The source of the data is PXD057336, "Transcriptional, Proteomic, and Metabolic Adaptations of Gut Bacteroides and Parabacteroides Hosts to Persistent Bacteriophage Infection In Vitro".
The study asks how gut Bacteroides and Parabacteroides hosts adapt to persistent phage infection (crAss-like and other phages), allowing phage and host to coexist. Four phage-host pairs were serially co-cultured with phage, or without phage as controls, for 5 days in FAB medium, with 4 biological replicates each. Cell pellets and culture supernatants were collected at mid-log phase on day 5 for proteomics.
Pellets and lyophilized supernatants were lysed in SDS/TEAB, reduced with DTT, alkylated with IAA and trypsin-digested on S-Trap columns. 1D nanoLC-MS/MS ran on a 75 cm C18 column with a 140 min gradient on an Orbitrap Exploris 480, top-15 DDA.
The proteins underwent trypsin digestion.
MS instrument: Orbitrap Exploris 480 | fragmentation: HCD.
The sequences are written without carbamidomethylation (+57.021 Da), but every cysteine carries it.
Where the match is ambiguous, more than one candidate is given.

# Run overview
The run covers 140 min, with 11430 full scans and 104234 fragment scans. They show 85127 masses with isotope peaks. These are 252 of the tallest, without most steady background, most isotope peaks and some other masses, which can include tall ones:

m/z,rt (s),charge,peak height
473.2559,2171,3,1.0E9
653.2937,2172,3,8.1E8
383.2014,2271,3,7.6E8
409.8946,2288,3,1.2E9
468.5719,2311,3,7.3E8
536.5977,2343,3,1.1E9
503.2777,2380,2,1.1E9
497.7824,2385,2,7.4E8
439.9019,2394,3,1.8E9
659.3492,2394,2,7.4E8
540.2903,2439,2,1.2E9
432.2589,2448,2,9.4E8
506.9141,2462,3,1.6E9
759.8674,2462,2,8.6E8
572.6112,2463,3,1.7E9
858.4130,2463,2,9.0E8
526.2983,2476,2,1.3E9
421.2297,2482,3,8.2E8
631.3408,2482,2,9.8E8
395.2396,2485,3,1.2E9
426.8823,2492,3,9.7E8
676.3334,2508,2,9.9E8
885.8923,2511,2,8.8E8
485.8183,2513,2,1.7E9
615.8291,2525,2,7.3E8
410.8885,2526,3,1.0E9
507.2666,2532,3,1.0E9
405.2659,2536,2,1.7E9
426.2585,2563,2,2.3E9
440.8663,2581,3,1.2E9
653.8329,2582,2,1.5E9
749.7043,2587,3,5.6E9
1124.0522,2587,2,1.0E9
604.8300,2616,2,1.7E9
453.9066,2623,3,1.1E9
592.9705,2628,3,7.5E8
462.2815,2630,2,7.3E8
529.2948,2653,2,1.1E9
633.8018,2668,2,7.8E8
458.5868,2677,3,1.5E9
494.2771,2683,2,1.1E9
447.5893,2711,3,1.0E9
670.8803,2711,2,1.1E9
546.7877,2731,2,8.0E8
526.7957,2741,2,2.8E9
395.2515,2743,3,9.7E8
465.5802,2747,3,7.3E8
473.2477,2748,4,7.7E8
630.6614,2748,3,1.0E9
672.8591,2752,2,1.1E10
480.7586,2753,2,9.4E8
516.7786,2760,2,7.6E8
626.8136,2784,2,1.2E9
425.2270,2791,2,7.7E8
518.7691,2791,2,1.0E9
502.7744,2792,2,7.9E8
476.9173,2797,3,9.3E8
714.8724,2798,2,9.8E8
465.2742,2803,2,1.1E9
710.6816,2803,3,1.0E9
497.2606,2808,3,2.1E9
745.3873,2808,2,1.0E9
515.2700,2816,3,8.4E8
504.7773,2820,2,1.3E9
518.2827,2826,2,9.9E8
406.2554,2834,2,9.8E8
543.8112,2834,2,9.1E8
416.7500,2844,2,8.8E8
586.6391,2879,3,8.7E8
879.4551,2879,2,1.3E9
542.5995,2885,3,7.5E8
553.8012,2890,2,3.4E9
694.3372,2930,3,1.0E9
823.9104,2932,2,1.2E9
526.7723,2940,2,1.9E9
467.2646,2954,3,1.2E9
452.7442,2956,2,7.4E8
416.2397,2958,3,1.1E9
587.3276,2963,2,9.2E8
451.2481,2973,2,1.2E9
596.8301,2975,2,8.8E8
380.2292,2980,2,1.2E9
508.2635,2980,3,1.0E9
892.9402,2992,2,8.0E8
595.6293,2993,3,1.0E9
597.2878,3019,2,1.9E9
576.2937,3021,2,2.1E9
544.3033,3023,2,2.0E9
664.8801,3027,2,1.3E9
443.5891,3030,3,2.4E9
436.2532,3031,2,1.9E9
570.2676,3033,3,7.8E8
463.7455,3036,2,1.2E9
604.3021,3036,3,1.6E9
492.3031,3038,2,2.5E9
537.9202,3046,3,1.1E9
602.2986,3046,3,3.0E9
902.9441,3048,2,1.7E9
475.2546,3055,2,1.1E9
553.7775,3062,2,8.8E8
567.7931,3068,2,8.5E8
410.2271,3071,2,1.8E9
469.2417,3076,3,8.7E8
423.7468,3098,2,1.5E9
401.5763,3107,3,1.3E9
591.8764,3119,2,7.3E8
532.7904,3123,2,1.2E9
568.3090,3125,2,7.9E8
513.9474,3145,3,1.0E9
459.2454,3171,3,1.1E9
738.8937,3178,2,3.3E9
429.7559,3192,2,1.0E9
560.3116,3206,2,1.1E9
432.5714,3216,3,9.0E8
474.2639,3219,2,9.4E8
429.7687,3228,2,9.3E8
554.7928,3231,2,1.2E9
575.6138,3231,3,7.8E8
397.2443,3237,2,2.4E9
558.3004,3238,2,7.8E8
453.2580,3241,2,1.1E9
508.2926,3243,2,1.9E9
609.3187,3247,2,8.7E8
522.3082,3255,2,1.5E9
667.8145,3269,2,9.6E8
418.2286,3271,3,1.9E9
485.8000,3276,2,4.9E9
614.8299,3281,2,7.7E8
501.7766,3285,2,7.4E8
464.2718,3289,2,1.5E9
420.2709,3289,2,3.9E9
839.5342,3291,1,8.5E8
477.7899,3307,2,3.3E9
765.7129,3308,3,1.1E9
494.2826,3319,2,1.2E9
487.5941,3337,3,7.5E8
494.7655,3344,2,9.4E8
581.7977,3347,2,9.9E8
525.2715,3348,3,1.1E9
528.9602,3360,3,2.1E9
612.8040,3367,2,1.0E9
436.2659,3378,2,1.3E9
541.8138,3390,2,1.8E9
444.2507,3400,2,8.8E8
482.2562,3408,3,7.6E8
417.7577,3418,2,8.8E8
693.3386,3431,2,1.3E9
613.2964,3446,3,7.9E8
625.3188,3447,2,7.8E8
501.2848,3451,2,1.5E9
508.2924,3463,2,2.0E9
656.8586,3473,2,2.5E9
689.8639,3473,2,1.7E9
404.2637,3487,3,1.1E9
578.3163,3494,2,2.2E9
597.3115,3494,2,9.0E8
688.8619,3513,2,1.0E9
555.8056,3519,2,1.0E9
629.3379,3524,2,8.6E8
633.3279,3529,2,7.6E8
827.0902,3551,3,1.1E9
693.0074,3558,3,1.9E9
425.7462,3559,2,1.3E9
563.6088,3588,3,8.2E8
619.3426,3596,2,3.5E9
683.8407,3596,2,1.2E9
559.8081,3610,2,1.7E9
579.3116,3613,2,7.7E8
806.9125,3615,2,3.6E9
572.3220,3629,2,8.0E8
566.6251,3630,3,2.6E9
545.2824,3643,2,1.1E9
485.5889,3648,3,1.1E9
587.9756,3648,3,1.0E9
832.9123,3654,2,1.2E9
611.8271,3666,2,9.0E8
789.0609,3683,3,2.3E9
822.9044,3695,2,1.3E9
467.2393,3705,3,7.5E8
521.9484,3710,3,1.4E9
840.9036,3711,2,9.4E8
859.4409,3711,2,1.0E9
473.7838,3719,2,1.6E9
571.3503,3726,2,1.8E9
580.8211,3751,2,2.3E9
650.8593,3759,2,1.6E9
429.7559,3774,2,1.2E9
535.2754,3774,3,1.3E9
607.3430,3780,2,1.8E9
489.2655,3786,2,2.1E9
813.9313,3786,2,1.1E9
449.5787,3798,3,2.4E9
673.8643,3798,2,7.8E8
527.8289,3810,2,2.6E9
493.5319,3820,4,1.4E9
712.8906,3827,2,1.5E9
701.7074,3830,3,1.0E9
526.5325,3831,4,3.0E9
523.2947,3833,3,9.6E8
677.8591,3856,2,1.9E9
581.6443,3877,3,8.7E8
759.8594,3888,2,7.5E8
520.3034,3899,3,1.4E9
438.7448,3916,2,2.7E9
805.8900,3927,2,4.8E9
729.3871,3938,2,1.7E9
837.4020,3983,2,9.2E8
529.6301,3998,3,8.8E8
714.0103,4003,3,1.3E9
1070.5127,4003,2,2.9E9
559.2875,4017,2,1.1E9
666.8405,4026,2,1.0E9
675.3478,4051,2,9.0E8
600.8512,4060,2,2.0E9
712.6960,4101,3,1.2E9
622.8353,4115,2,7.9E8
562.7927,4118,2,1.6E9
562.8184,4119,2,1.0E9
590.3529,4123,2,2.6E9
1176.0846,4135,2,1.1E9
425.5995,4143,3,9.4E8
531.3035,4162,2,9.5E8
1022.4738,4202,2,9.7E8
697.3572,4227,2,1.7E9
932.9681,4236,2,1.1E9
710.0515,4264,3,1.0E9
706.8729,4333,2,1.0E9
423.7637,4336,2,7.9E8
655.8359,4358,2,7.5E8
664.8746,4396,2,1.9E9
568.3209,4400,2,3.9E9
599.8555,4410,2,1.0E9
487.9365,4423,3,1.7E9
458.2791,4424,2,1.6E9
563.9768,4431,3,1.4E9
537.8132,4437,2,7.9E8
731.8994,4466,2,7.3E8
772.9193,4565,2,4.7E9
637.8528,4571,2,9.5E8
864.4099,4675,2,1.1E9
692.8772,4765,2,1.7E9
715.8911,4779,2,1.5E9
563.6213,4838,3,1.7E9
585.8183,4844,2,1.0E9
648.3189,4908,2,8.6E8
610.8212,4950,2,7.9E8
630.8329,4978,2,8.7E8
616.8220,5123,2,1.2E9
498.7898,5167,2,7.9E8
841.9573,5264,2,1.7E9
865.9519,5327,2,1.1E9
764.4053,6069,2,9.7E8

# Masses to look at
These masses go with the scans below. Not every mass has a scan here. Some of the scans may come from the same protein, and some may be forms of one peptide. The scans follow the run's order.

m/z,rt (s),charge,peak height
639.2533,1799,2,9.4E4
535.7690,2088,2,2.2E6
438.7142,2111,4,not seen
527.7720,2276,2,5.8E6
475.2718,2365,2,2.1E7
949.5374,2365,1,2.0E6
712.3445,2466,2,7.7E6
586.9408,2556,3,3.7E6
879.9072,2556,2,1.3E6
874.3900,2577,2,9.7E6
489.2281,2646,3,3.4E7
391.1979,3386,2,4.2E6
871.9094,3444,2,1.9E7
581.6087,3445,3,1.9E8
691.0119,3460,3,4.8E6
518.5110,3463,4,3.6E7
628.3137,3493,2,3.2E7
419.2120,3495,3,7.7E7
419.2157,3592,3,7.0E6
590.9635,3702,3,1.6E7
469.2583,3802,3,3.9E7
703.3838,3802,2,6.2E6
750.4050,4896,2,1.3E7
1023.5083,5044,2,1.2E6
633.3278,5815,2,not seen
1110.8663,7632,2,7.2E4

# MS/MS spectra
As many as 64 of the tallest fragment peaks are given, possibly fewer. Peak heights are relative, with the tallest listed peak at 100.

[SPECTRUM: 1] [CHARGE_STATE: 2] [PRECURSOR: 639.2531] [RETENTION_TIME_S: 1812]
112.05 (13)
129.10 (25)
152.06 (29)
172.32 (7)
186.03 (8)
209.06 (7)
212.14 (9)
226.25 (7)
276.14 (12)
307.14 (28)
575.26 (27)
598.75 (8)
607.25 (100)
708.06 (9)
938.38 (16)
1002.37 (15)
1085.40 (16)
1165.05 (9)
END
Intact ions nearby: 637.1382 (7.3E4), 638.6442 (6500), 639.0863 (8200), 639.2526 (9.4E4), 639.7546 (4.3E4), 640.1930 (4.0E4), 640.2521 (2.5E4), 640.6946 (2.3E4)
Marked peaks: none made
First choice: none found

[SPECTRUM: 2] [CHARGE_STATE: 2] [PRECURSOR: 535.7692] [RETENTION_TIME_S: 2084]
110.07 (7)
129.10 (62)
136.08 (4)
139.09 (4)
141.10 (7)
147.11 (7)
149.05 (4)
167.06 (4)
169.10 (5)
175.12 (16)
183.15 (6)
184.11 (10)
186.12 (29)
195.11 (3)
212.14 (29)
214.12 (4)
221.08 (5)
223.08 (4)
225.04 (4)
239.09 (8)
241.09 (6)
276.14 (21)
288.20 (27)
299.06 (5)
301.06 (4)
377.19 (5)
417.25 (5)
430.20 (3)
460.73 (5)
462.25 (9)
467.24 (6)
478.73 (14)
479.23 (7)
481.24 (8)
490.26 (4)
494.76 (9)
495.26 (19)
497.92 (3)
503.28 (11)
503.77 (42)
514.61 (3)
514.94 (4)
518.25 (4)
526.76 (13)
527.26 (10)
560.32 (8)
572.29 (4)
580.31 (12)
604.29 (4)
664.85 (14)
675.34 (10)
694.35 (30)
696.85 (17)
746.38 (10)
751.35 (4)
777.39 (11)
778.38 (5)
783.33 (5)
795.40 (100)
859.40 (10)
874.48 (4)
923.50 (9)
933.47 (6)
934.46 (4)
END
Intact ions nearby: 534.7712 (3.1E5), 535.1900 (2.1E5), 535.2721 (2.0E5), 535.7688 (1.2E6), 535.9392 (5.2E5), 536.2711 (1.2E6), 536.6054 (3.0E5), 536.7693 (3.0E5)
Marked peaks: 795.40 y6, 503.77 prec-CH4SO(2+), 694.35 y5, 212.14 b2-CH4SO, 288.20 y2, 276.14 b2, 175.12 y1, 526.76 prec-H2O(2+), 580.31 y4, 777.39 y6-H2O, 527.26 prec-NH3(2+), 462.25 y7(2+), 923.50 y7, 778.38 y6-NH3, 783.33 b6, 417.25 y3, 377.19 b3, 136.08 imm(Y)
First choice: M[+15.9949]KTNYEIR (99%)
Source protein: 4-deoxy-L-threo-5-hexosulose-uronate ketol-isomerase 1 (kduI1, Q8A2S4, Bacteroides thetaiotaomicron)
Apparently also in the isolation window: NVGKDAM[+15.9949]KADGTINR (3+, m/z 535.94): 214.12 b2, 560.32 y5, 675.34 y6, 746.38 y7, 874.48 y8

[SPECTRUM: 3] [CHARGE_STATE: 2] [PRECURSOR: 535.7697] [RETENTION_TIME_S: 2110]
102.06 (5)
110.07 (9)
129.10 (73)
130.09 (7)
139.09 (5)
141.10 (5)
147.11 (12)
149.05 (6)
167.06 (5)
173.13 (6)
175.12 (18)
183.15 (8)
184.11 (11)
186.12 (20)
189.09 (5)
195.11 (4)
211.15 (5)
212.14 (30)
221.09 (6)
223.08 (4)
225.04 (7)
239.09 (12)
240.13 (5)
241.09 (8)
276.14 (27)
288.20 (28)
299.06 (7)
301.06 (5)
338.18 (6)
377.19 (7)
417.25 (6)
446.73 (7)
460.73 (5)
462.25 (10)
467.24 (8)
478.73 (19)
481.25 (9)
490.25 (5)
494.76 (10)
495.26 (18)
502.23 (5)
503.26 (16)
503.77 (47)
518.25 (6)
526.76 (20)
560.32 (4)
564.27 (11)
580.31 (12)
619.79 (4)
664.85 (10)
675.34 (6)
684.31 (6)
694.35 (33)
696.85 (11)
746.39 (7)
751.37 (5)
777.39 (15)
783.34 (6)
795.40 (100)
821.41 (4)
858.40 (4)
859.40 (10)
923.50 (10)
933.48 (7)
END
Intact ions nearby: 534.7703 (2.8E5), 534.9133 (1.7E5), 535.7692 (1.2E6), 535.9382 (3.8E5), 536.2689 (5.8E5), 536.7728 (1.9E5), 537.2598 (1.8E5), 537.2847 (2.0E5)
The same precursor as scan 2 and at about the same time. The peaks in common include scan 2's y1, y2, y3, y4, y5, y6, y7 and y7(2+).
Marked peaks: 795.40 y6, 503.77 prec-CH4SO(2+), 694.35 y5, 212.14 b2-CH4SO, 288.20 y2, 276.14 b2, 526.76 prec-H2O(2+), 175.12 y1, 777.39 y6-H2O, 580.31 y4, 923.50 y7, 462.25 y7(2+), 377.19 b3, 783.34 b6, 417.25 y3, 102.06 imm(E)
First choice: M[+15.9949]KTNYEIR (99%)
Source protein: 4-deoxy-L-threo-5-hexosulose-uronate ketol-isomerase 1 (kduI1, Q8A2S4, Bacteroides thetaiotaomicron)

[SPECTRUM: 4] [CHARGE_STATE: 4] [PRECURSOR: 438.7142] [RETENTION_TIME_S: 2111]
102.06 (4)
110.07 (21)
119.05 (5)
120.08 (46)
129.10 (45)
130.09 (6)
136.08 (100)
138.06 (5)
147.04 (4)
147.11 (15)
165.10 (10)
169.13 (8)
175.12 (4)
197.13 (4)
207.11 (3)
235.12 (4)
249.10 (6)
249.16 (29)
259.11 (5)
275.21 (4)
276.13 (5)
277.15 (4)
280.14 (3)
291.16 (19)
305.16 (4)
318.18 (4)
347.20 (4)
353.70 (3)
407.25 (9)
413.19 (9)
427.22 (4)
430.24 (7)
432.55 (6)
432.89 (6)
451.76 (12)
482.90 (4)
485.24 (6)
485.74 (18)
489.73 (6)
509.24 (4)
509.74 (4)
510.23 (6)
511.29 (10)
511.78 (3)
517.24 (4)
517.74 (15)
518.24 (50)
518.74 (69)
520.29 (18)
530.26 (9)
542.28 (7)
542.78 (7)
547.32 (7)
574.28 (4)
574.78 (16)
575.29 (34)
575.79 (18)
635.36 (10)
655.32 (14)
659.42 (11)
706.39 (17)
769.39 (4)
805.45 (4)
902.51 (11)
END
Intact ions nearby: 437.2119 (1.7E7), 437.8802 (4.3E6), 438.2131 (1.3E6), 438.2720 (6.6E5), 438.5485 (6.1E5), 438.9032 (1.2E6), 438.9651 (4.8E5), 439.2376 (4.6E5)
Marked peaks: 136.08 imm(Y), 110.07 imm(H), 655.32 y11(2+), 530.26 y14(3+), 542.78 y9(2+) 13C, 542.28 y9(2+), 769.39 y6, 482.90 y12(3+), 102.06 imm(E), 175.12 y1, 280.14 AAH internal, 207.11 a2
First choice: YAAHPEDAKSYDTKR (90%)
Source protein: a variant or close relative of 4-deoxy-L-threo-5-hexosulose-uronate ketol-isomerase 1 (kduI1, Q8A2S4, Bacteroides thetaiotaomicron)

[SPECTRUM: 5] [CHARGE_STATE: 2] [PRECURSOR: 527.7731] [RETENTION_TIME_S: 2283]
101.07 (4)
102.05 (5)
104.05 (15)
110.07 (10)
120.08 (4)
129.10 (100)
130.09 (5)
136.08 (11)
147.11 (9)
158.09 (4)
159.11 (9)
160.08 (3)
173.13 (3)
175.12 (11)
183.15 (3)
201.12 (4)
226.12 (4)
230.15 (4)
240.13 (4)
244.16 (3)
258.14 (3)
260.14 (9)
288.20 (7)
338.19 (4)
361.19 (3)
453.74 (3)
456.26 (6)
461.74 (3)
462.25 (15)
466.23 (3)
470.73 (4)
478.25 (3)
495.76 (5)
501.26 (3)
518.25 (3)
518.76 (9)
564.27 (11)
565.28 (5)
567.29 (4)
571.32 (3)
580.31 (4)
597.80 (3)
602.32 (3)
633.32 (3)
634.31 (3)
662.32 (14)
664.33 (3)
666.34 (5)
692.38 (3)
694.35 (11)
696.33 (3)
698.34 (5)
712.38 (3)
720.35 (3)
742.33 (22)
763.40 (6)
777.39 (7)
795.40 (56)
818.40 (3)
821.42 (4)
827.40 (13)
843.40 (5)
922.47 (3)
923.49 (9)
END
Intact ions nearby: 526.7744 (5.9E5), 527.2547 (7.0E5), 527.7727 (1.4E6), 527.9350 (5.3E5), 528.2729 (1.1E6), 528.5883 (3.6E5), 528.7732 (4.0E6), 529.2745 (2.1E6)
Against scan 2, this peptide measures about 15.99 Da lighter. Shared peaks include scan 2's y1, y2, y4, y5, y6, y7 and y7(2+). Moved by the same mass: that scan's b2 to 260.14, b3 to 361.19.
Marked peaks: 795.40 y6, 104.05 imm(M), 462.25 y7(2+), 694.35 y5, 175.12 y1, 136.08 imm(Y), 518.76 prec-H2O(2+), 260.14 b2, 923.49 y7, 288.20 y2, 777.39 y6-H2O, 102.05 imm(E), 158.09 y1-NH3, 580.31 y4, 453.74 y7-NH3(2+), 361.19 b3
First choice: MKTNYEIR (99%)
Source protein: 4-deoxy-L-threo-5-hexosulose-uronate ketol-isomerase 1 (kduI1, Q8A2S4, Bacteroides thetaiotaomicron)

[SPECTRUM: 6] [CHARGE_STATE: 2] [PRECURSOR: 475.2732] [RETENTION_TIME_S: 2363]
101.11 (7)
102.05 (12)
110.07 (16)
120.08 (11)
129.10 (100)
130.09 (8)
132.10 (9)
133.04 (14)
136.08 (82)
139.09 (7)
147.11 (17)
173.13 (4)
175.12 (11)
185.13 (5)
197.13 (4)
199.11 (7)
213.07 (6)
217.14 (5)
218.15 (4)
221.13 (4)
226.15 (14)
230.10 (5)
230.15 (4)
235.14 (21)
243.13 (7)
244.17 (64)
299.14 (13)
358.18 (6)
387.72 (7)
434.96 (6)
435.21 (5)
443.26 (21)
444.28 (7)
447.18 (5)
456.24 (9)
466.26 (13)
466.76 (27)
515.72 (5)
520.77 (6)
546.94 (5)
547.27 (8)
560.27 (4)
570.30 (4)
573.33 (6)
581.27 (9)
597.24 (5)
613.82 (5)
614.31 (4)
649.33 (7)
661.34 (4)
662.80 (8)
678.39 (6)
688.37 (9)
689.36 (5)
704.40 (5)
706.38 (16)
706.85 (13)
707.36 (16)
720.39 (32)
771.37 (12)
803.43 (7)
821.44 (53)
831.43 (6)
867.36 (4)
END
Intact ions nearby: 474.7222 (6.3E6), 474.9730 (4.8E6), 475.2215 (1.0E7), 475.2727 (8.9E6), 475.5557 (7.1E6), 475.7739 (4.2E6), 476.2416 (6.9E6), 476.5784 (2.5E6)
Marked peaks: 129.10 y1-H2O, 244.17 y2, 821.44 y7, 720.39 y6, 466.76 prec-NH3(2+), 147.11 y1, 706.38 b6, 226.15 y2-H2O, 466.26 prec-H2O(2+), 102.05 imm(E), 120.08 imm(F), 688.37 b6-H2O, 130.09 y1-NH3, 444.28 y4, 101.11 a1, 803.43 b7, 573.33 y5, 678.39 a6, 689.36 b6-NH3, 230.15 b2
First choice: KTFESLPK (99%)
Source protein: Dihydrofolate reductase (folA, A0A6N2R8X1, Bacteroides intestinalis)

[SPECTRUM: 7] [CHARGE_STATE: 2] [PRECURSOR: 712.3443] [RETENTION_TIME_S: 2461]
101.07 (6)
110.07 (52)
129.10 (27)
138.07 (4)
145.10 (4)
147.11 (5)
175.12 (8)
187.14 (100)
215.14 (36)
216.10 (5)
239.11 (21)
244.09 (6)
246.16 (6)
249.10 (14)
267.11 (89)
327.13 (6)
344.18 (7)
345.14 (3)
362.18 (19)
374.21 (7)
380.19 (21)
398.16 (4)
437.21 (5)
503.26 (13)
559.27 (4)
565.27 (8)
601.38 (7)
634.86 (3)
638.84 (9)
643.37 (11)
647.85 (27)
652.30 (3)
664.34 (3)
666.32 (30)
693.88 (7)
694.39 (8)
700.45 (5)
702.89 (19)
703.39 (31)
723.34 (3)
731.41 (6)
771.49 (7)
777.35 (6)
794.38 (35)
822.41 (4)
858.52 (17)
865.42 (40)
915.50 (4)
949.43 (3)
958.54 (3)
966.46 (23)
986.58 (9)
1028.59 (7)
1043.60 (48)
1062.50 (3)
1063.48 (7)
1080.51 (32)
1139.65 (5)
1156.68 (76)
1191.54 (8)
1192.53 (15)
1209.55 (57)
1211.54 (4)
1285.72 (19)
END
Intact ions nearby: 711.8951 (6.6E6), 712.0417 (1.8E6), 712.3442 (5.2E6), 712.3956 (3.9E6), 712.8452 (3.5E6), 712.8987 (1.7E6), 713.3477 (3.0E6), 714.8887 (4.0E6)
Marked peaks: 187.14 a2, 1209.55 y10, 865.42 y7, 215.14 b2, 794.38 y6, 1080.51 y9, 666.32 y5, 966.46 y8, 1192.53 y10-NH3, 503.26 y4, 1191.54 y10-H2O, 175.12 y1, 374.21 y3, 1063.48 y9-NH3, 344.18 b3, 327.13 ENT-H2O internal, 244.09 EN internal, 246.16 y2, 101.07 imm(Q), 777.35 y6-NH3, 216.10 NT internal, 559.27 b5, 1062.50 y9-H2O, 345.14 ENT internal, 949.43 y8-NH3
First choice: TIENTAQYEQAR (99%)
Source protein: DUF6377 domain-containing protein (HMPREF2531_04726, A0A139KU01, Bacteroides intestinalis)
Apparently also in the isolation window: HEIGQSAVNALRK (2+, m/z 711.89): 147.11 y1, 267.11 b2, 380.19 b3, 437.21 b4, 565.27 b5, 601.38 y5, 652.30 b6, 700.45 y6, 723.34 b7, 771.49 y7, 822.41 b8, 858.52 y8, 986.58 y9, 1043.60 y10, 1156.68 y11, 1285.72 y12

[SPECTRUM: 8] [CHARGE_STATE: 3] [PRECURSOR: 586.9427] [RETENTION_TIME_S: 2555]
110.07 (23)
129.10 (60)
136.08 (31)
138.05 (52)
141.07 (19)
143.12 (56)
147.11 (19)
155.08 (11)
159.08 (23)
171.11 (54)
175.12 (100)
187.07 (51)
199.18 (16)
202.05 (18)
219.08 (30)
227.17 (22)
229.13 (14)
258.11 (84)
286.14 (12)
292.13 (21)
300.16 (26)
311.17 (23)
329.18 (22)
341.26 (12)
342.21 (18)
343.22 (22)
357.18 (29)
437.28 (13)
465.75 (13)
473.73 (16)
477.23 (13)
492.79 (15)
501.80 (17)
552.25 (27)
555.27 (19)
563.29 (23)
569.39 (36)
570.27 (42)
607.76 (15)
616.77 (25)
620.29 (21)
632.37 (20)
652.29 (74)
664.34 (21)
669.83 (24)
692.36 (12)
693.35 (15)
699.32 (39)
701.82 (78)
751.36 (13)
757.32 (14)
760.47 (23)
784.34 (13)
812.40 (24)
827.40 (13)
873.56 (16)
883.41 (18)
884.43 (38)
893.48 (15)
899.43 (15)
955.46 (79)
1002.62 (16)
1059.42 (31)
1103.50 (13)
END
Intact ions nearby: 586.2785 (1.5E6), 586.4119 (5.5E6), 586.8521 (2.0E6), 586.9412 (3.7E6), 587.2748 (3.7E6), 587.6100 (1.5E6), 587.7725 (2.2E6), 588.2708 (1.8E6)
Marked peaks: 175.12 y1, 258.11 b3, 701.82 y13(2+), 652.29 y12(2+), 187.07 b2, 570.27 y5, 699.32 y6, 357.18 b4, 552.25 y10(2+), 616.77 y11(2+), 669.83 y13-CH4SO(2+), 812.40 y7, 110.07 imm(H), 159.08 a2, 329.18 a4, 620.29 y12-CH4SO(2+), 883.41 b10-CH4SO, 899.43 y8, 607.76 y11-H2O(2+), 1103.50 y10, 784.34 b16-NH3(2+), 751.36 y14(2+), 286.14 DAV internal
First choice: ADAVVAEM[+15.9949]GSLEGSNHR (99%)
Source protein: 4-deoxy-L-threo-5-hexosulose-uronate ketol-isomerase 1 (kduI1, Q8A2S4, Bacteroides thetaiotaomicron)
Apparently also in the isolation window: AVELKDLTKR (2+, m/z 586.85): 171.11 b2, 300.16 b3, 632.37 y5, 760.47 y6, 873.56 y7

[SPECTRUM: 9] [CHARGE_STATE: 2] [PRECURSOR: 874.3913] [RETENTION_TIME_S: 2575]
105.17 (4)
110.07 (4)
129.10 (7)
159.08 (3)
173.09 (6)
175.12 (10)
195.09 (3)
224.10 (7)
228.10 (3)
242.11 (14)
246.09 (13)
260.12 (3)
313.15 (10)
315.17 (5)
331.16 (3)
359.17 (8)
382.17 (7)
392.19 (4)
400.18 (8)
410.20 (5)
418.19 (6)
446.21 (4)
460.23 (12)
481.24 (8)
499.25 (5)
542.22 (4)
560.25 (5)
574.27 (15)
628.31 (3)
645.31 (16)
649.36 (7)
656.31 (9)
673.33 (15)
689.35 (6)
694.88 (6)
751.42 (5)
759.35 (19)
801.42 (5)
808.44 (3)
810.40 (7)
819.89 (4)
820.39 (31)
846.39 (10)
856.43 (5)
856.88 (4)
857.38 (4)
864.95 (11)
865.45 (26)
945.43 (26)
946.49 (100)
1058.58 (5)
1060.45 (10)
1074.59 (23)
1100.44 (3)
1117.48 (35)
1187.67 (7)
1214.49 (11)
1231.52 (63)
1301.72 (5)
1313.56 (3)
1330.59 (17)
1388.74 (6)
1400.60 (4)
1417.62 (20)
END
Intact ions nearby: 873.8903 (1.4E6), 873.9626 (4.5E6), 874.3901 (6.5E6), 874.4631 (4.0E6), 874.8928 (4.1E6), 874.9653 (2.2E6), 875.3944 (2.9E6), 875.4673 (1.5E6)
Marked peaks: 1231.52 y11, 1117.48 y10, 945.43 y8, 1417.62 y13, 759.35 y7, 1330.59 y12, 645.31 y6, 574.27 y5, 242.11 b3-H2O, 460.23 y4, 1214.49 y11-NH3, 313.15 b4-H2O, 175.12 y1, 1060.45 y9, 400.18 b5-H2O, 173.09 b2, 418.19 b5, 499.25 b6-H2O, 1400.60 y13-NH3, 260.12 b3, 159.08 SA internal, 1100.44 y10-NH3, 1313.56 y12-NH3, 331.16 b4
First choice: ATSASVNGDWNANGNNR (99%)
Source protein: DUF4847 domain-containing protein (EAJ06_12790, A0A4Q5HD31, Bacteroides intestinalis)
Apparently also in the isolation window: MNLSNLKPAEGSTKTR (2+, m/z 873.96): 359.17 b3, 446.21 b4, 560.25 b5, 649.36 y6, 673.33 b6, 801.42 b7, 946.49 y9, 1074.59 y10, 1187.67 y11, 1301.72 y12, 1388.74 y13

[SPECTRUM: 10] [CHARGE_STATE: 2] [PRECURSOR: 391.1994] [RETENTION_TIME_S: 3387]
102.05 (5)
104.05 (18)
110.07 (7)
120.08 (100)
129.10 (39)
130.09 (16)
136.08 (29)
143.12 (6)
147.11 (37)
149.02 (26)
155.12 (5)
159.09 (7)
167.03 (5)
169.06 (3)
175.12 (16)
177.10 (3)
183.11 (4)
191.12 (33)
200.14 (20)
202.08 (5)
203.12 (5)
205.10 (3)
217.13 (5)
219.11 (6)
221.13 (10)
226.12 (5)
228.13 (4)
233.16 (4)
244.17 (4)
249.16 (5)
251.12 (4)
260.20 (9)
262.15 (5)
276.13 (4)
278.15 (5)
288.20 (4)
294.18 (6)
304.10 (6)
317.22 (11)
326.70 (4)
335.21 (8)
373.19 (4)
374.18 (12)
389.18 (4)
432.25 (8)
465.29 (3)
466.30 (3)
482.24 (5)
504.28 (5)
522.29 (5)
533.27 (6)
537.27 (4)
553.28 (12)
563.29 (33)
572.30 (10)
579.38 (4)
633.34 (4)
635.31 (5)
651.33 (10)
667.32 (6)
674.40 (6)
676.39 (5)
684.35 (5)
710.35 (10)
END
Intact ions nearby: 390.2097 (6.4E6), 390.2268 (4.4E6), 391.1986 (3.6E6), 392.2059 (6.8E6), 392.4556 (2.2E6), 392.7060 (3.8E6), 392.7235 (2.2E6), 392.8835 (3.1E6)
Marked peaks: 120.08 imm(F), 129.10 y1-H2O, 147.11 y1, 191.12 a2, 563.29 y5, 104.05 imm(M), 130.09 y1-NH3, 317.22 y3, 710.35 y6, 260.20 y2, 432.25 y4, 219.11 b2, 304.10 MDG internal
First choice: AFMDGLK (99%)
Source protein: DUF4847 domain-containing protein (EAJ06_12790, A0A4Q5HD31, Bacteroides intestinalis)

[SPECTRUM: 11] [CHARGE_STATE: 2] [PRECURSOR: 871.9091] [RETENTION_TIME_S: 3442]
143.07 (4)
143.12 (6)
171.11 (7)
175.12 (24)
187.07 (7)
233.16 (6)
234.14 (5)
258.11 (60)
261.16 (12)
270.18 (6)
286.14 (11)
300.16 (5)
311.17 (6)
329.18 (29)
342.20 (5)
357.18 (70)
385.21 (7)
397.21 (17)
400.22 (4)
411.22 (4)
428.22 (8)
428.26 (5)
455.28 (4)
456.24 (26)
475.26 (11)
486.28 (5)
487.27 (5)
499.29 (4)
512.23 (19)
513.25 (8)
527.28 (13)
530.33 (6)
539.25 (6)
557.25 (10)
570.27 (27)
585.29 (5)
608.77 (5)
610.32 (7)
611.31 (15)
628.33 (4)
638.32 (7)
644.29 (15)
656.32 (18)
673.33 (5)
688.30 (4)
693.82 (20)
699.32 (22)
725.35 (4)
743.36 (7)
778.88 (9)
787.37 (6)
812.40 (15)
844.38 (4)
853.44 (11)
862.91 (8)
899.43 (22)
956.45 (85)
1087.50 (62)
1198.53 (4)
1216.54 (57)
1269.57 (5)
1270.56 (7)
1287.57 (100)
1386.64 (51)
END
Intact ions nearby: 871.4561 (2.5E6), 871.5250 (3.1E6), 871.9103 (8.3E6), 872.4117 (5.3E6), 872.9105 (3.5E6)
Relative to scan 8, the neutral mass is about 16.00 Da lighter. The peaks in common include that scan's b2, b3, b4, y1, y5, y6, y7 and y8. Moved by the same mass, divided by the ion's charge: scan 8's y10 to 1087.50, y11(2+) to 608.77, y12(2+) to 644.29, y13(2+) to 693.82, y14(2+) to 743.36.
Marked peaks: 1287.57 y12, 956.45 y9, 357.18 b4, 1087.50 y10, 258.11 b3, 1216.54 y11, 1386.64 y13, 329.18 a4, 570.27 y5, 456.24 b5, 175.12 y1, 699.32 y6, 899.43 y8, 693.82 y13(2+), 656.32 b7, 812.40 y7, 644.29 y12(2+), 527.28 b6, 286.14 DAV internal, 778.88 y15(2+), 862.91 prec-H2O(2+), 743.36 y14(2+), 171.11 AV internal, 638.32 b7-H2O, 187.07 b2, 385.21 DAVV internal, 1270.56 y12-H2O 13C, 787.37 b8, 270.18 AVV internal, 143.12 AV-CO internal, 300.16 VAE internal, 608.77 y11(2+), 1269.57 y12-H2O, 1198.53 y11-H2O, 844.38 b9, 499.29 a6, 628.33 a7
First choice: ADAVVAEMGSLEGSNHR (99%)
Source protein: 4-deoxy-L-threo-5-hexosulose-uronate ketol-isomerase 1 (kduI1, Q8A2S4, Bacteroides thetaiotaomicron)

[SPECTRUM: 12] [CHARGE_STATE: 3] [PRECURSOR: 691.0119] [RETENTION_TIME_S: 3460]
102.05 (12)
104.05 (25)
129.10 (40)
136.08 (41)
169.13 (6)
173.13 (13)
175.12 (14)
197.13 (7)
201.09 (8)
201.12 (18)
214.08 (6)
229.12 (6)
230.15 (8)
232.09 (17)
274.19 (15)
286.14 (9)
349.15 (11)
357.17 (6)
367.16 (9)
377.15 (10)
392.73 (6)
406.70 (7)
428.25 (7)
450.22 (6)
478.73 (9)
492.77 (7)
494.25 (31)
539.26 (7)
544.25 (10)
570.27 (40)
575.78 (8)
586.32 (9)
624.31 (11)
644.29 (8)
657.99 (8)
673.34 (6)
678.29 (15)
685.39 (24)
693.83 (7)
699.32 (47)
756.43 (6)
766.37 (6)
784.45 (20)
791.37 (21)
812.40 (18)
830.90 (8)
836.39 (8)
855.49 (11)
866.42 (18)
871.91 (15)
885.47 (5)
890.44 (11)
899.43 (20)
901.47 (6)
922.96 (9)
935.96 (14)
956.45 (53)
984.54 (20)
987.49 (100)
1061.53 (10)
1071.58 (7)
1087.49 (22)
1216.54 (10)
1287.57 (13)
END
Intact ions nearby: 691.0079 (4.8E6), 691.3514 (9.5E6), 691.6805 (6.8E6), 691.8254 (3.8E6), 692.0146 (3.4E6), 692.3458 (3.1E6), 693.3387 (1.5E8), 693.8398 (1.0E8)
Compared with scan 11, the neutral mass is about 328.21 Da heavier. Shared peaks include scan 11's y7, y8, y9, y10, y11, y12, y12(2+) and y13(2+). Moved by the same mass: scan 11's b3 to 586.32 (b6 here), b4 to 685.39 (b7 here), b5 to 784.45 (b8 here), b6 to 855.49 (b9 here), b7 to 984.54 (b10 here).
Marked peaks: 956.45 y9, 699.32 y6, 570.27 y5, 104.05 imm(M), 685.39 b7, 1087.49 y10, 784.45 b8, 984.54 b10, 899.43 y8, 812.40 y7, 201.12 b2, 871.91 y17(2+), 175.12 y1, 935.96 y18(2+), 1287.57 y12, 173.13 a2, 102.05 imm(E), 855.49 b9, 624.31 y18(3+), 1216.54 y11, 544.25 y10(2+), 286.14 DAV internal, 478.73 y9(2+), 586.32 b6, 201.09 AE internal, 230.15 TK internal, 657.99 y19(3+), 836.39 y16(2+), 644.29 y12(2+), 693.83 y13(2+), 492.77 b10(2+), 428.25 b9(2+), 406.70 y7(2+), 357.17 ADAV internal, 450.22 y8(2+), 392.73 b8(2+)
First choice: VTKADAVVAEMGSLEGSNHR (99%)
Source protein: 4-deoxy-L-threo-5-hexosulose-uronate ketol-isomerase 1 (kduI1, Q8A2S4, Bacteroides thetaiotaomicron)
Apparently also in the isolation window: SGSYPVICEDVR (2+, m/z 691.32): 232.09 b3, 274.19 y2, 678.29 y5, 791.37 y6, 890.44 y7, 987.49 y8

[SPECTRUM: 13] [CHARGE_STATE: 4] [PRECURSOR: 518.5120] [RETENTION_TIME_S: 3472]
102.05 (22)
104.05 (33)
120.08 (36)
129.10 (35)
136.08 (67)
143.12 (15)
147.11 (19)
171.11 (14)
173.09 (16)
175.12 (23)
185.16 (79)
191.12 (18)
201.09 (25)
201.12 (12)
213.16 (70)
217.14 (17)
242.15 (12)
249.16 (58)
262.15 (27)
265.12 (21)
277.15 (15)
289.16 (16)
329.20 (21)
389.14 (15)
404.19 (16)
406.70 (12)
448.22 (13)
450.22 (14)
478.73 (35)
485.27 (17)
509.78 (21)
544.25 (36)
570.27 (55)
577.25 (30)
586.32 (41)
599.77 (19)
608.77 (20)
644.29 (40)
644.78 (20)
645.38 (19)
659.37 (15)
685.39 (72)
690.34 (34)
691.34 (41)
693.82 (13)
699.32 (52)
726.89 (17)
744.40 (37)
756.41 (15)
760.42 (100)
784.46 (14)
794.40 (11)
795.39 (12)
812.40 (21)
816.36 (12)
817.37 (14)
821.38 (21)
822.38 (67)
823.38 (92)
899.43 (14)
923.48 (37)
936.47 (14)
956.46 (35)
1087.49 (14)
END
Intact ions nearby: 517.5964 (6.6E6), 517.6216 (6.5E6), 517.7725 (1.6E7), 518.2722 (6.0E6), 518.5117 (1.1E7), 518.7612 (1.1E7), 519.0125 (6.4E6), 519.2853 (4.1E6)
The same neutral mass as scan 12, at another charge and at about the same time. Recurring here: scan 12's y8, y8(2+), y9, y9(2+), y10, y10(2+), y12(2+) and y13(2+).
Marked peaks: 685.39 b7, 570.27 y5, 699.32 y6, 586.32 b6, 644.29 y12(2+), 544.25 y10(2+), 956.46 y9, 478.73 y9(2+), 104.05 imm(M), 175.12 y1, 102.05 imm(E), 812.40 y7, 608.77 y11(2+), 599.77 y11-H2O(2+), 1087.49 y10, 899.43 y8, 450.22 y8(2+), 784.46 b8, 693.82 y13(2+), 201.12 b2, 406.70 y7(2+)
First choice: VTKADAVVAEMGSLEGSNHR (99%)
Source protein: 4-deoxy-L-threo-5-hexosulose-uronate ketol-isomerase 1 (kduI1, Q8A2S4, Bacteroides thetaiotaomicron)
Apparently also in the isolation window: VLMLEADSR (2+, m/z 517.27): 213.16 b2, 262.15 y2, 448.22 y4, 577.25 y5, 690.34 y6, 821.38 y7

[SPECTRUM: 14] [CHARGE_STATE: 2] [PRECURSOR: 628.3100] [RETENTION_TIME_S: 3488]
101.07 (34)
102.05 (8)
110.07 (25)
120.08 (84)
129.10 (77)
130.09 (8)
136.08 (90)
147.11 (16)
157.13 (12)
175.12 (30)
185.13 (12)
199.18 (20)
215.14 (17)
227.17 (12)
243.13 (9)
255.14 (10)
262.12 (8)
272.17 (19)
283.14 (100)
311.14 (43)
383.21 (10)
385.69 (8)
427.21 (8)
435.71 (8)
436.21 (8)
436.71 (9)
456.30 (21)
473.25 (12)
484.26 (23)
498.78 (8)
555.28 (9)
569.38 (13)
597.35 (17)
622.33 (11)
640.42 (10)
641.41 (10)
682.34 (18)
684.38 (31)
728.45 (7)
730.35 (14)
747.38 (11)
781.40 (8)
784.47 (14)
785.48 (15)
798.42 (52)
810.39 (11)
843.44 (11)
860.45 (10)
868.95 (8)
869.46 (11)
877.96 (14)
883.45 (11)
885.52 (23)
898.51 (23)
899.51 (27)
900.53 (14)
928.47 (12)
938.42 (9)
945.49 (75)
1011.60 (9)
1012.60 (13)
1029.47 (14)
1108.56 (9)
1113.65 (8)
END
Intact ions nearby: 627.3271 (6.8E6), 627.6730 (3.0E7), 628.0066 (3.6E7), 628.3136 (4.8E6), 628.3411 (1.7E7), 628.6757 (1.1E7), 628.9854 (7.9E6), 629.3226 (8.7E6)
Marked peaks: 283.14 a2, 136.08 imm(Y), 120.08 imm(F), 945.49 y8, 798.42 y7, 311.14 b2, 684.38 y6, 175.12 y1, 110.07 imm(H), 484.26 y4, 597.35 y5, 215.14 LT internal, 473.25 y8(2+), 928.47 y8-NH3, 383.21 y3, 1108.56 y9, 262.12 FN internal, 781.40 y7-NH3
First choice: FYFNSLTAHR (90%)
Source protein: 4-deoxy-L-threo-5-hexosulose-uronate ketol-isomerase 1 (kduI1, Q8A2S4, Bacteroides thetaiotaomicron)
Apparently also in the isolation window: KTELCHTLNGSALALPR (3+, m/z 627.67): 272.17 y2, 456.30 y4, 569.38 y5, 640.42 y6, 784.47 y8, 898.51 y9, 1011.60 y10

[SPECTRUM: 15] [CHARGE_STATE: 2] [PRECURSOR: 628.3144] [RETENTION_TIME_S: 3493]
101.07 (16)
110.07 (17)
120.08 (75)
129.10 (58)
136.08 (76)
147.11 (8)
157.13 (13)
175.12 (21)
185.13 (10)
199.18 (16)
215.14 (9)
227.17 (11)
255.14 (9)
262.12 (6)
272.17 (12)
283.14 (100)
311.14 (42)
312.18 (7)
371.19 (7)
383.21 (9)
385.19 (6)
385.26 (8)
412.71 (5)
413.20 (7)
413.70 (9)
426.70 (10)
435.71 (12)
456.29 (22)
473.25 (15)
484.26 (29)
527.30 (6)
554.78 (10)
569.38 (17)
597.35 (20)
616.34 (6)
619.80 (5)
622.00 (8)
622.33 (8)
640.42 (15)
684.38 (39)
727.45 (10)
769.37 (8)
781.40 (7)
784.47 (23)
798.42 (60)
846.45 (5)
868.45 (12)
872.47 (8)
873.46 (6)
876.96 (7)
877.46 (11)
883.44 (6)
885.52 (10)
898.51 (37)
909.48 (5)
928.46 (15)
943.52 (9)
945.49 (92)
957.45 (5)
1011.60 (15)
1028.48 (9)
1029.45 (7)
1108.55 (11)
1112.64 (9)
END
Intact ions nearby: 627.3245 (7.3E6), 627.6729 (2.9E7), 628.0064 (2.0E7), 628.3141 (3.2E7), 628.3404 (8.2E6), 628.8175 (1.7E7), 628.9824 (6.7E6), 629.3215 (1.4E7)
Same precursor as scan 14 and at about the same time. Shared peaks include that scan's y3, y4, y5, y6, y7, y8, y8(2+) and y9.
Marked peaks: 283.14 a2, 945.49 y8, 136.08 imm(Y), 120.08 imm(F), 798.42 y7, 311.14 b2, 684.38 y6, 484.26 y4, 175.12 y1, 597.35 y5, 110.07 imm(H), 928.46 y8-NH3, 473.25 y8(2+), 1108.55 y9, 554.78 y9(2+), 383.21 y3, 215.14 LT internal, 312.18 y2, 781.40 y7-NH3, 262.12 FN internal, 619.80 prec-NH3(2+)
First choice: FYFNSLTAHR (99%)
Source protein: 4-deoxy-L-threo-5-hexosulose-uronate ketol-isomerase 1 (kduI1, Q8A2S4, Bacteroides thetaiotaomicron)
Apparently also in the isolation window: KTELCHTLNGSALALPR (3+, m/z 627.67): 272.17 y2, 385.26 y3, 456.29 y4, 569.38 y5, 640.42 y6, 769.37 b6, 784.47 y8, 898.51 y9, 1011.60 y10, 1112.64 y11

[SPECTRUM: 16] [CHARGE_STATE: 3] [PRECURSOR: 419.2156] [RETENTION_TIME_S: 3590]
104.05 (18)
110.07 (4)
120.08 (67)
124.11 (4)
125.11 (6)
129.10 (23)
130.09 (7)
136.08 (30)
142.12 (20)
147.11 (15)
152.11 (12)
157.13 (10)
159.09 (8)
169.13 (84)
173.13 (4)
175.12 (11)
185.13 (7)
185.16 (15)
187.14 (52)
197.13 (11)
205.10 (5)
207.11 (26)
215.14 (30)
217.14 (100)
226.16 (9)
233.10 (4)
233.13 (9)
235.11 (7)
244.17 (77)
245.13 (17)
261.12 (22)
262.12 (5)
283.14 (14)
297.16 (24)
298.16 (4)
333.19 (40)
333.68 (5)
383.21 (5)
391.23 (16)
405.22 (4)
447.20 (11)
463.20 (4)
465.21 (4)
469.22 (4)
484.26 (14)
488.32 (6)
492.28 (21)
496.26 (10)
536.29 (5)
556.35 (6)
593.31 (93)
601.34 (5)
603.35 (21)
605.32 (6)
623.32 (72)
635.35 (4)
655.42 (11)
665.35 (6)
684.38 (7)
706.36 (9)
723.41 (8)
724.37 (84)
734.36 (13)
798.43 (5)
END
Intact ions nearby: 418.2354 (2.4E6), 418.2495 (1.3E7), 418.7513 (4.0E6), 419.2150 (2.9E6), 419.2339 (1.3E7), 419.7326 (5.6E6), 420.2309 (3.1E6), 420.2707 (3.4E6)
The same neutral mass as scan 15, in a different charge state, but 2 min later. Shared peaks include scan 15's y1, y3, y4, y6 and y7.
Marked peaks: 120.08 imm(F), 136.08 imm(Y), 484.26 y4, 283.14 a2, 175.12 y1, 684.38 y6, 798.43 y7, 383.21 y3, 110.07 imm(H)
First choice: FYFNSLTAHR (90%)
Source protein: 4-deoxy-L-threo-5-hexosulose-uronate ketol-isomerase 1 (kduI1, Q8A2S4, Bacteroides thetaiotaomicron)
Apparently also in the isolation window: LTMTFPK (2+, m/z 419.23): 147.11 y1, 215.14 b2, 244.17 y2, 391.23 y3, 492.28 y4, 623.32 y5, 724.37 y6

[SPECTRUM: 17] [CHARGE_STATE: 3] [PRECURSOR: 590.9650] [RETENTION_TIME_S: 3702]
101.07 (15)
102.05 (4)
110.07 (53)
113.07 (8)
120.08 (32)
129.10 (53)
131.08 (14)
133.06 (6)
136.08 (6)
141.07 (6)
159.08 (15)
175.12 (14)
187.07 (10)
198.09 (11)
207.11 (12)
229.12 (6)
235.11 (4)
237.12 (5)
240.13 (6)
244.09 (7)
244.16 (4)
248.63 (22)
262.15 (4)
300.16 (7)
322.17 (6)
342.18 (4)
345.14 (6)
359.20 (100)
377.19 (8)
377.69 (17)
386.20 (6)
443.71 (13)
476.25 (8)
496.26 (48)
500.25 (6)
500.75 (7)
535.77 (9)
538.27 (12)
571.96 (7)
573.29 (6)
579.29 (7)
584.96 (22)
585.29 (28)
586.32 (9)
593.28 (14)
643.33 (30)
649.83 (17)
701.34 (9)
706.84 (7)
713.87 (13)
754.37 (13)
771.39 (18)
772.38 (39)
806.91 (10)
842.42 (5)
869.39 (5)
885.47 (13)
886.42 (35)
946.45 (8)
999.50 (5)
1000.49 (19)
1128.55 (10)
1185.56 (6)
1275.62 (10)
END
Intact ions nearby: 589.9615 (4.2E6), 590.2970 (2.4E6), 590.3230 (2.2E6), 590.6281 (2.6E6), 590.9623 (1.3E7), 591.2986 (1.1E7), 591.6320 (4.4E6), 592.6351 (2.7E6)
Marked peaks: 129.10 y1-H2O, 120.08 imm(F), 585.29 prec-NH3(3+), 584.96 prec-H2O(3+), 159.08 a2, 713.87 y12(2+), 187.07 b2, 535.77 y9(2+), 500.75 y8(2+) 13C, 244.09 b3, 579.29 y10(2+), 500.25 y8(2+), 345.14 b4, 136.08 imm(Y), 999.50 y8, 342.18 b7-H2O(2+)
First choice: ADGTRISANSAYNRFK (90%)
Source protein: Tyrosine-type recombinase/integrase (PO127_06210, A0AAP3SBJ8, Bacteroides thetaiotaomicron)

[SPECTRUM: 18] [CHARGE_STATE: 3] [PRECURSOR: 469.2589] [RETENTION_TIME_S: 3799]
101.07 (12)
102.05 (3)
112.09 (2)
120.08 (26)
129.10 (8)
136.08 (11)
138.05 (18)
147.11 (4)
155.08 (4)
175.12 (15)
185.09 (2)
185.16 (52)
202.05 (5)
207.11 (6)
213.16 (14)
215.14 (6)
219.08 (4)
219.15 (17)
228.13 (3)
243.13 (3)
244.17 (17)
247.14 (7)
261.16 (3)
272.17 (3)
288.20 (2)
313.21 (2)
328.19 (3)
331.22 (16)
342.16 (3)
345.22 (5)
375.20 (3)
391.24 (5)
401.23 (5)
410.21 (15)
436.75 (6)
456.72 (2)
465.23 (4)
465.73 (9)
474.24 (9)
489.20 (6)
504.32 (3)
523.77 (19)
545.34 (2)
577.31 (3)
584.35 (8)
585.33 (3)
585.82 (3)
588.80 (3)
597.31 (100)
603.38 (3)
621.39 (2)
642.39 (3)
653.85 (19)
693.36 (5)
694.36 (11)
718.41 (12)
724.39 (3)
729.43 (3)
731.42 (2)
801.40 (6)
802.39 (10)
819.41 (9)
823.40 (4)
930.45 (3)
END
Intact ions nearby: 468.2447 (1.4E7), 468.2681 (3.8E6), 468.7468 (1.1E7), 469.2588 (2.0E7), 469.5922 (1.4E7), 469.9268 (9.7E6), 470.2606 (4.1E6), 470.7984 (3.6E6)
Marked peaks: 597.31 y9(2+), 185.16 a2, 120.08 imm(F), 523.77 y8(2+), 653.85 y10(2+), 219.15 FV-CO internal, 331.22 y2, 175.12 y1, 410.21 y6(2+), 213.16 b2, 101.07 imm(Q), 802.39 y6-NH3, 465.73 y7-NH3(2+), 819.41 y6, 474.24 y7(2+), 247.14 FV internal, 489.20 PEFD internal, 801.40 y6-H2O, 465.23 y7-H2O(2+), 375.20 FVQ internal, 228.13 VQ internal, 930.45 y7-NH3, 102.05 imm(E), 261.16 IF internal, 588.80 y9-NH3(2+), 112.09 imm(R-NH3), 313.21 y2-H2O
First choice: VIFVQPEFDRR (99%)
Source protein: ABC transporter, substrate-binding protein (HMPREF2531_01978, A0A139LJ52, Bacteroides intestinalis)

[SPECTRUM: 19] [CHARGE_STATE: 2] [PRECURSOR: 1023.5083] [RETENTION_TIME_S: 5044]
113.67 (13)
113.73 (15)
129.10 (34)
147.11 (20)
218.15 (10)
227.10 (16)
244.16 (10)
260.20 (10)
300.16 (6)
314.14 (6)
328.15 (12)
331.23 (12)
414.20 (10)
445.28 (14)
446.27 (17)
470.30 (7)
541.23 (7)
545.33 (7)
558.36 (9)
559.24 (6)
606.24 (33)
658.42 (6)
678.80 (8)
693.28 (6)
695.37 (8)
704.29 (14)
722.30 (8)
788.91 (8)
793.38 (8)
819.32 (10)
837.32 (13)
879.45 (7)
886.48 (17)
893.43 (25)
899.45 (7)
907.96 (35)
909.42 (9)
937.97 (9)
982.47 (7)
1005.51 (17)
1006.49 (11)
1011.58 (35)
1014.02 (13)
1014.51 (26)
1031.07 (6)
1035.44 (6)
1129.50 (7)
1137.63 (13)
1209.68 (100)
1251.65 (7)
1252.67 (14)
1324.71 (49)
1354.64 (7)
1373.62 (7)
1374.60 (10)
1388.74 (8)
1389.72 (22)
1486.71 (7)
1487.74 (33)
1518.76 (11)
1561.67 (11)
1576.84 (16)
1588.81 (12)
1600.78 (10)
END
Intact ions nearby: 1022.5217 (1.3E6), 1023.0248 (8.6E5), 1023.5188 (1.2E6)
Marked peaks: 1209.68 y11, 1324.71 y12, 1011.58 y9, 907.96 y16(2+), 129.10 y1-H2O, 606.24 PETYD internal, 1014.51 prec-H2O(2+), 147.11 y1, 446.27 y4, 227.10 PE internal, 704.29 b7-H2O, 837.32 b8, 1588.81 y14, 331.23 y3, 328.15 PET internal, 218.15 y2, 819.32 b8-H2O, 722.30 b7, 899.45 y16-NH3(2+), 545.33 y5, 541.23 b6-H2O, 658.42 y6, 300.16 DLA internal, 314.14 SPE internal, 1035.44 b10, 559.24 b6
First choice: GSSPETYDPTPQQLVDLAK (99%)
Source protein: ABC transporter, substrate-binding protein (HMPREF2531_01978, A0A139LJ52, Bacteroides intestinalis)
Apparently also in the isolation window: GINELEHDGYSSAIINAIK (2+, m/z 1022.52): 260.20 y2, 414.20 b4, 445.28 y4, 558.36 y5, 793.38 b7, 1251.65 y12

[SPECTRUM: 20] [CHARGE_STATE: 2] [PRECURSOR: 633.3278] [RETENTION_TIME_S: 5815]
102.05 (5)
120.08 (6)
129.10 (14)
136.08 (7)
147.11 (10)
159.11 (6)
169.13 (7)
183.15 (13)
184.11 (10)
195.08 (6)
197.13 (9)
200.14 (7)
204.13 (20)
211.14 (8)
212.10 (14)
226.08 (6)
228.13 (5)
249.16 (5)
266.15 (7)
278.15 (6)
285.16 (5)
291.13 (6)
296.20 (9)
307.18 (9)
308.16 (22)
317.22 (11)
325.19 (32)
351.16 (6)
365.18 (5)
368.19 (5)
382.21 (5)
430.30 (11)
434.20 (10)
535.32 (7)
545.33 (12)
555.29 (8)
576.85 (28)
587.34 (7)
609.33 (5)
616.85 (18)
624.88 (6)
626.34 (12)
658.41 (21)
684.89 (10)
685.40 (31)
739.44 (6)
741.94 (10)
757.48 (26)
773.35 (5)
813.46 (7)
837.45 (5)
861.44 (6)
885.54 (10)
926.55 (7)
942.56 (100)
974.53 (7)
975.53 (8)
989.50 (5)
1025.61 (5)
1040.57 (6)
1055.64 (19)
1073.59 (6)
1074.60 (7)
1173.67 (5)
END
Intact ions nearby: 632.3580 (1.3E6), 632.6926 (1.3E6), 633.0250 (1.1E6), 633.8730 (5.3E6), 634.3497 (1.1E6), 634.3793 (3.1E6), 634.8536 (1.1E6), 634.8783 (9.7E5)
Marked peaks: none made
First choice: none found
A peptide near this m/z would explain some peaks: NPIGQVIDILGK (2+, m/z 633.87): 147.11 y1, 204.13 y2, 212.10 b2, 317.22 y3, 325.19 b3, 382.21 b4, 430.30 y4, 545.33 y5, 658.41 y6, 757.48 y7, 837.45 b8, 885.54 y8, 942.56 y9, 1055.64 y10

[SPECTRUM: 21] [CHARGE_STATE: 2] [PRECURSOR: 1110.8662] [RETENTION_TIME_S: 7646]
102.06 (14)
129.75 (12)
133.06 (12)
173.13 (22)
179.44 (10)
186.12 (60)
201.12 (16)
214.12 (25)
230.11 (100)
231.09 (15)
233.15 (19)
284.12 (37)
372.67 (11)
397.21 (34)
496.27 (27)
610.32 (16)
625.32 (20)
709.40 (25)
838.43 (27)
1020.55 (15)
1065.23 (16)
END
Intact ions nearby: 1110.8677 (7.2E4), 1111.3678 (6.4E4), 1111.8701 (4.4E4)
Marked peaks: none made
First choice: no confident match

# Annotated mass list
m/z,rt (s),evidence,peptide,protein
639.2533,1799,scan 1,unassigned,-
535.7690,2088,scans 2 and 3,M[+15.9949]KTNYEIR,kduI1
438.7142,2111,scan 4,YAAHPEDAKSYDTKR,a variant or close relative of kduI1
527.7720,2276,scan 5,MKTNYEIR,kduI1
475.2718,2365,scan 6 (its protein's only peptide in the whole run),KTFESLPK,folA (rests on one peptide)
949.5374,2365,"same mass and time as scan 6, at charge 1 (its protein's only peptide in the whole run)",KTFESLPK,folA (rests on one peptide)
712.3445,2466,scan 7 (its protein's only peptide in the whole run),TIENTAQYEQAR,DUF6377 domain-containing protein (A0A139KU01) (rests on one peptide)
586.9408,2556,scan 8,ADAVVAEM[+15.9949]GSLEGSNHR,kduI1
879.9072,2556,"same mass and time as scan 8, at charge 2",ADAVVAEM[+15.9949]GSLEGSNHR,kduI1
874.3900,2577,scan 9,ATSASVNGDWNANGNNR,DUF4847 domain-containing protein (A0A4Q5HD31)
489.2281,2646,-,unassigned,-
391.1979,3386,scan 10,AFMDGLK,DUF4847 domain-containing protein (A0A4Q5HD31)
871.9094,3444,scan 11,ADAVVAEMGSLEGSNHR,kduI1
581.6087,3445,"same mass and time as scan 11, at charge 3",ADAVVAEMGSLEGSNHR,kduI1
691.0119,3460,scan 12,VTKADAVVAEMGSLEGSNHR,kduI1
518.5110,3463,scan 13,VTKADAVVAEMGSLEGSNHR,kduI1
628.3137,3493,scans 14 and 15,FYFNSLTAHR,kduI1
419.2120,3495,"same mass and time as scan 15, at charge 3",FYFNSLTAHR,kduI1
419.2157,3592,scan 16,FYFNSLTAHR,kduI1
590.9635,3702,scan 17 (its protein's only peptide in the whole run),ADGTRISANSAYNRFK,Tyrosine-type recombinase/integrase (A0AAP3SBJ8) (rests on one peptide)
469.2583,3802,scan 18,VIFVQPEFDRR,"ABC transporter, substrate-binding protein (A0A139LJ52)"
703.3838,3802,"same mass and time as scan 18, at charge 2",VIFVQPEFDRR,"ABC transporter, substrate-binding protein (A0A139LJ52)"
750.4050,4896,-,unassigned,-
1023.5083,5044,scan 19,GSSPETYDPTPQQLVDLAK,"ABC transporter, substrate-binding protein (A0A139LJ52)"
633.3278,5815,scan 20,unassigned,-
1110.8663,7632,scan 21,unassigned,-

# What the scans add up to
- Scans 2, 3, 4, 5, 8, 11, 12, 13, 14, 15 and 16: 5 peptides of 4-deoxy-L-threo-5-hexosulose-uronate ketol-isomerase 1 (kduI1, Q8A2S4, Bacteroides thetaiotaomicron) or of its close relatives.
- Scans 9 and 10: 2 peptides of DUF4847 domain-containing protein (EAJ06_12790, A0A4Q5HD31, Bacteroides intestinalis). These scans cover residues 95-111 and 131-137 of its 172 residues.
- Scans 18 and 19: 2 peptides of ABC transporter, substrate-binding protein (HMPREF2531_01978, A0A139LJ52, Bacteroides intestinalis). These scans cover residues 62-80 and 262-272 of its 310 residues.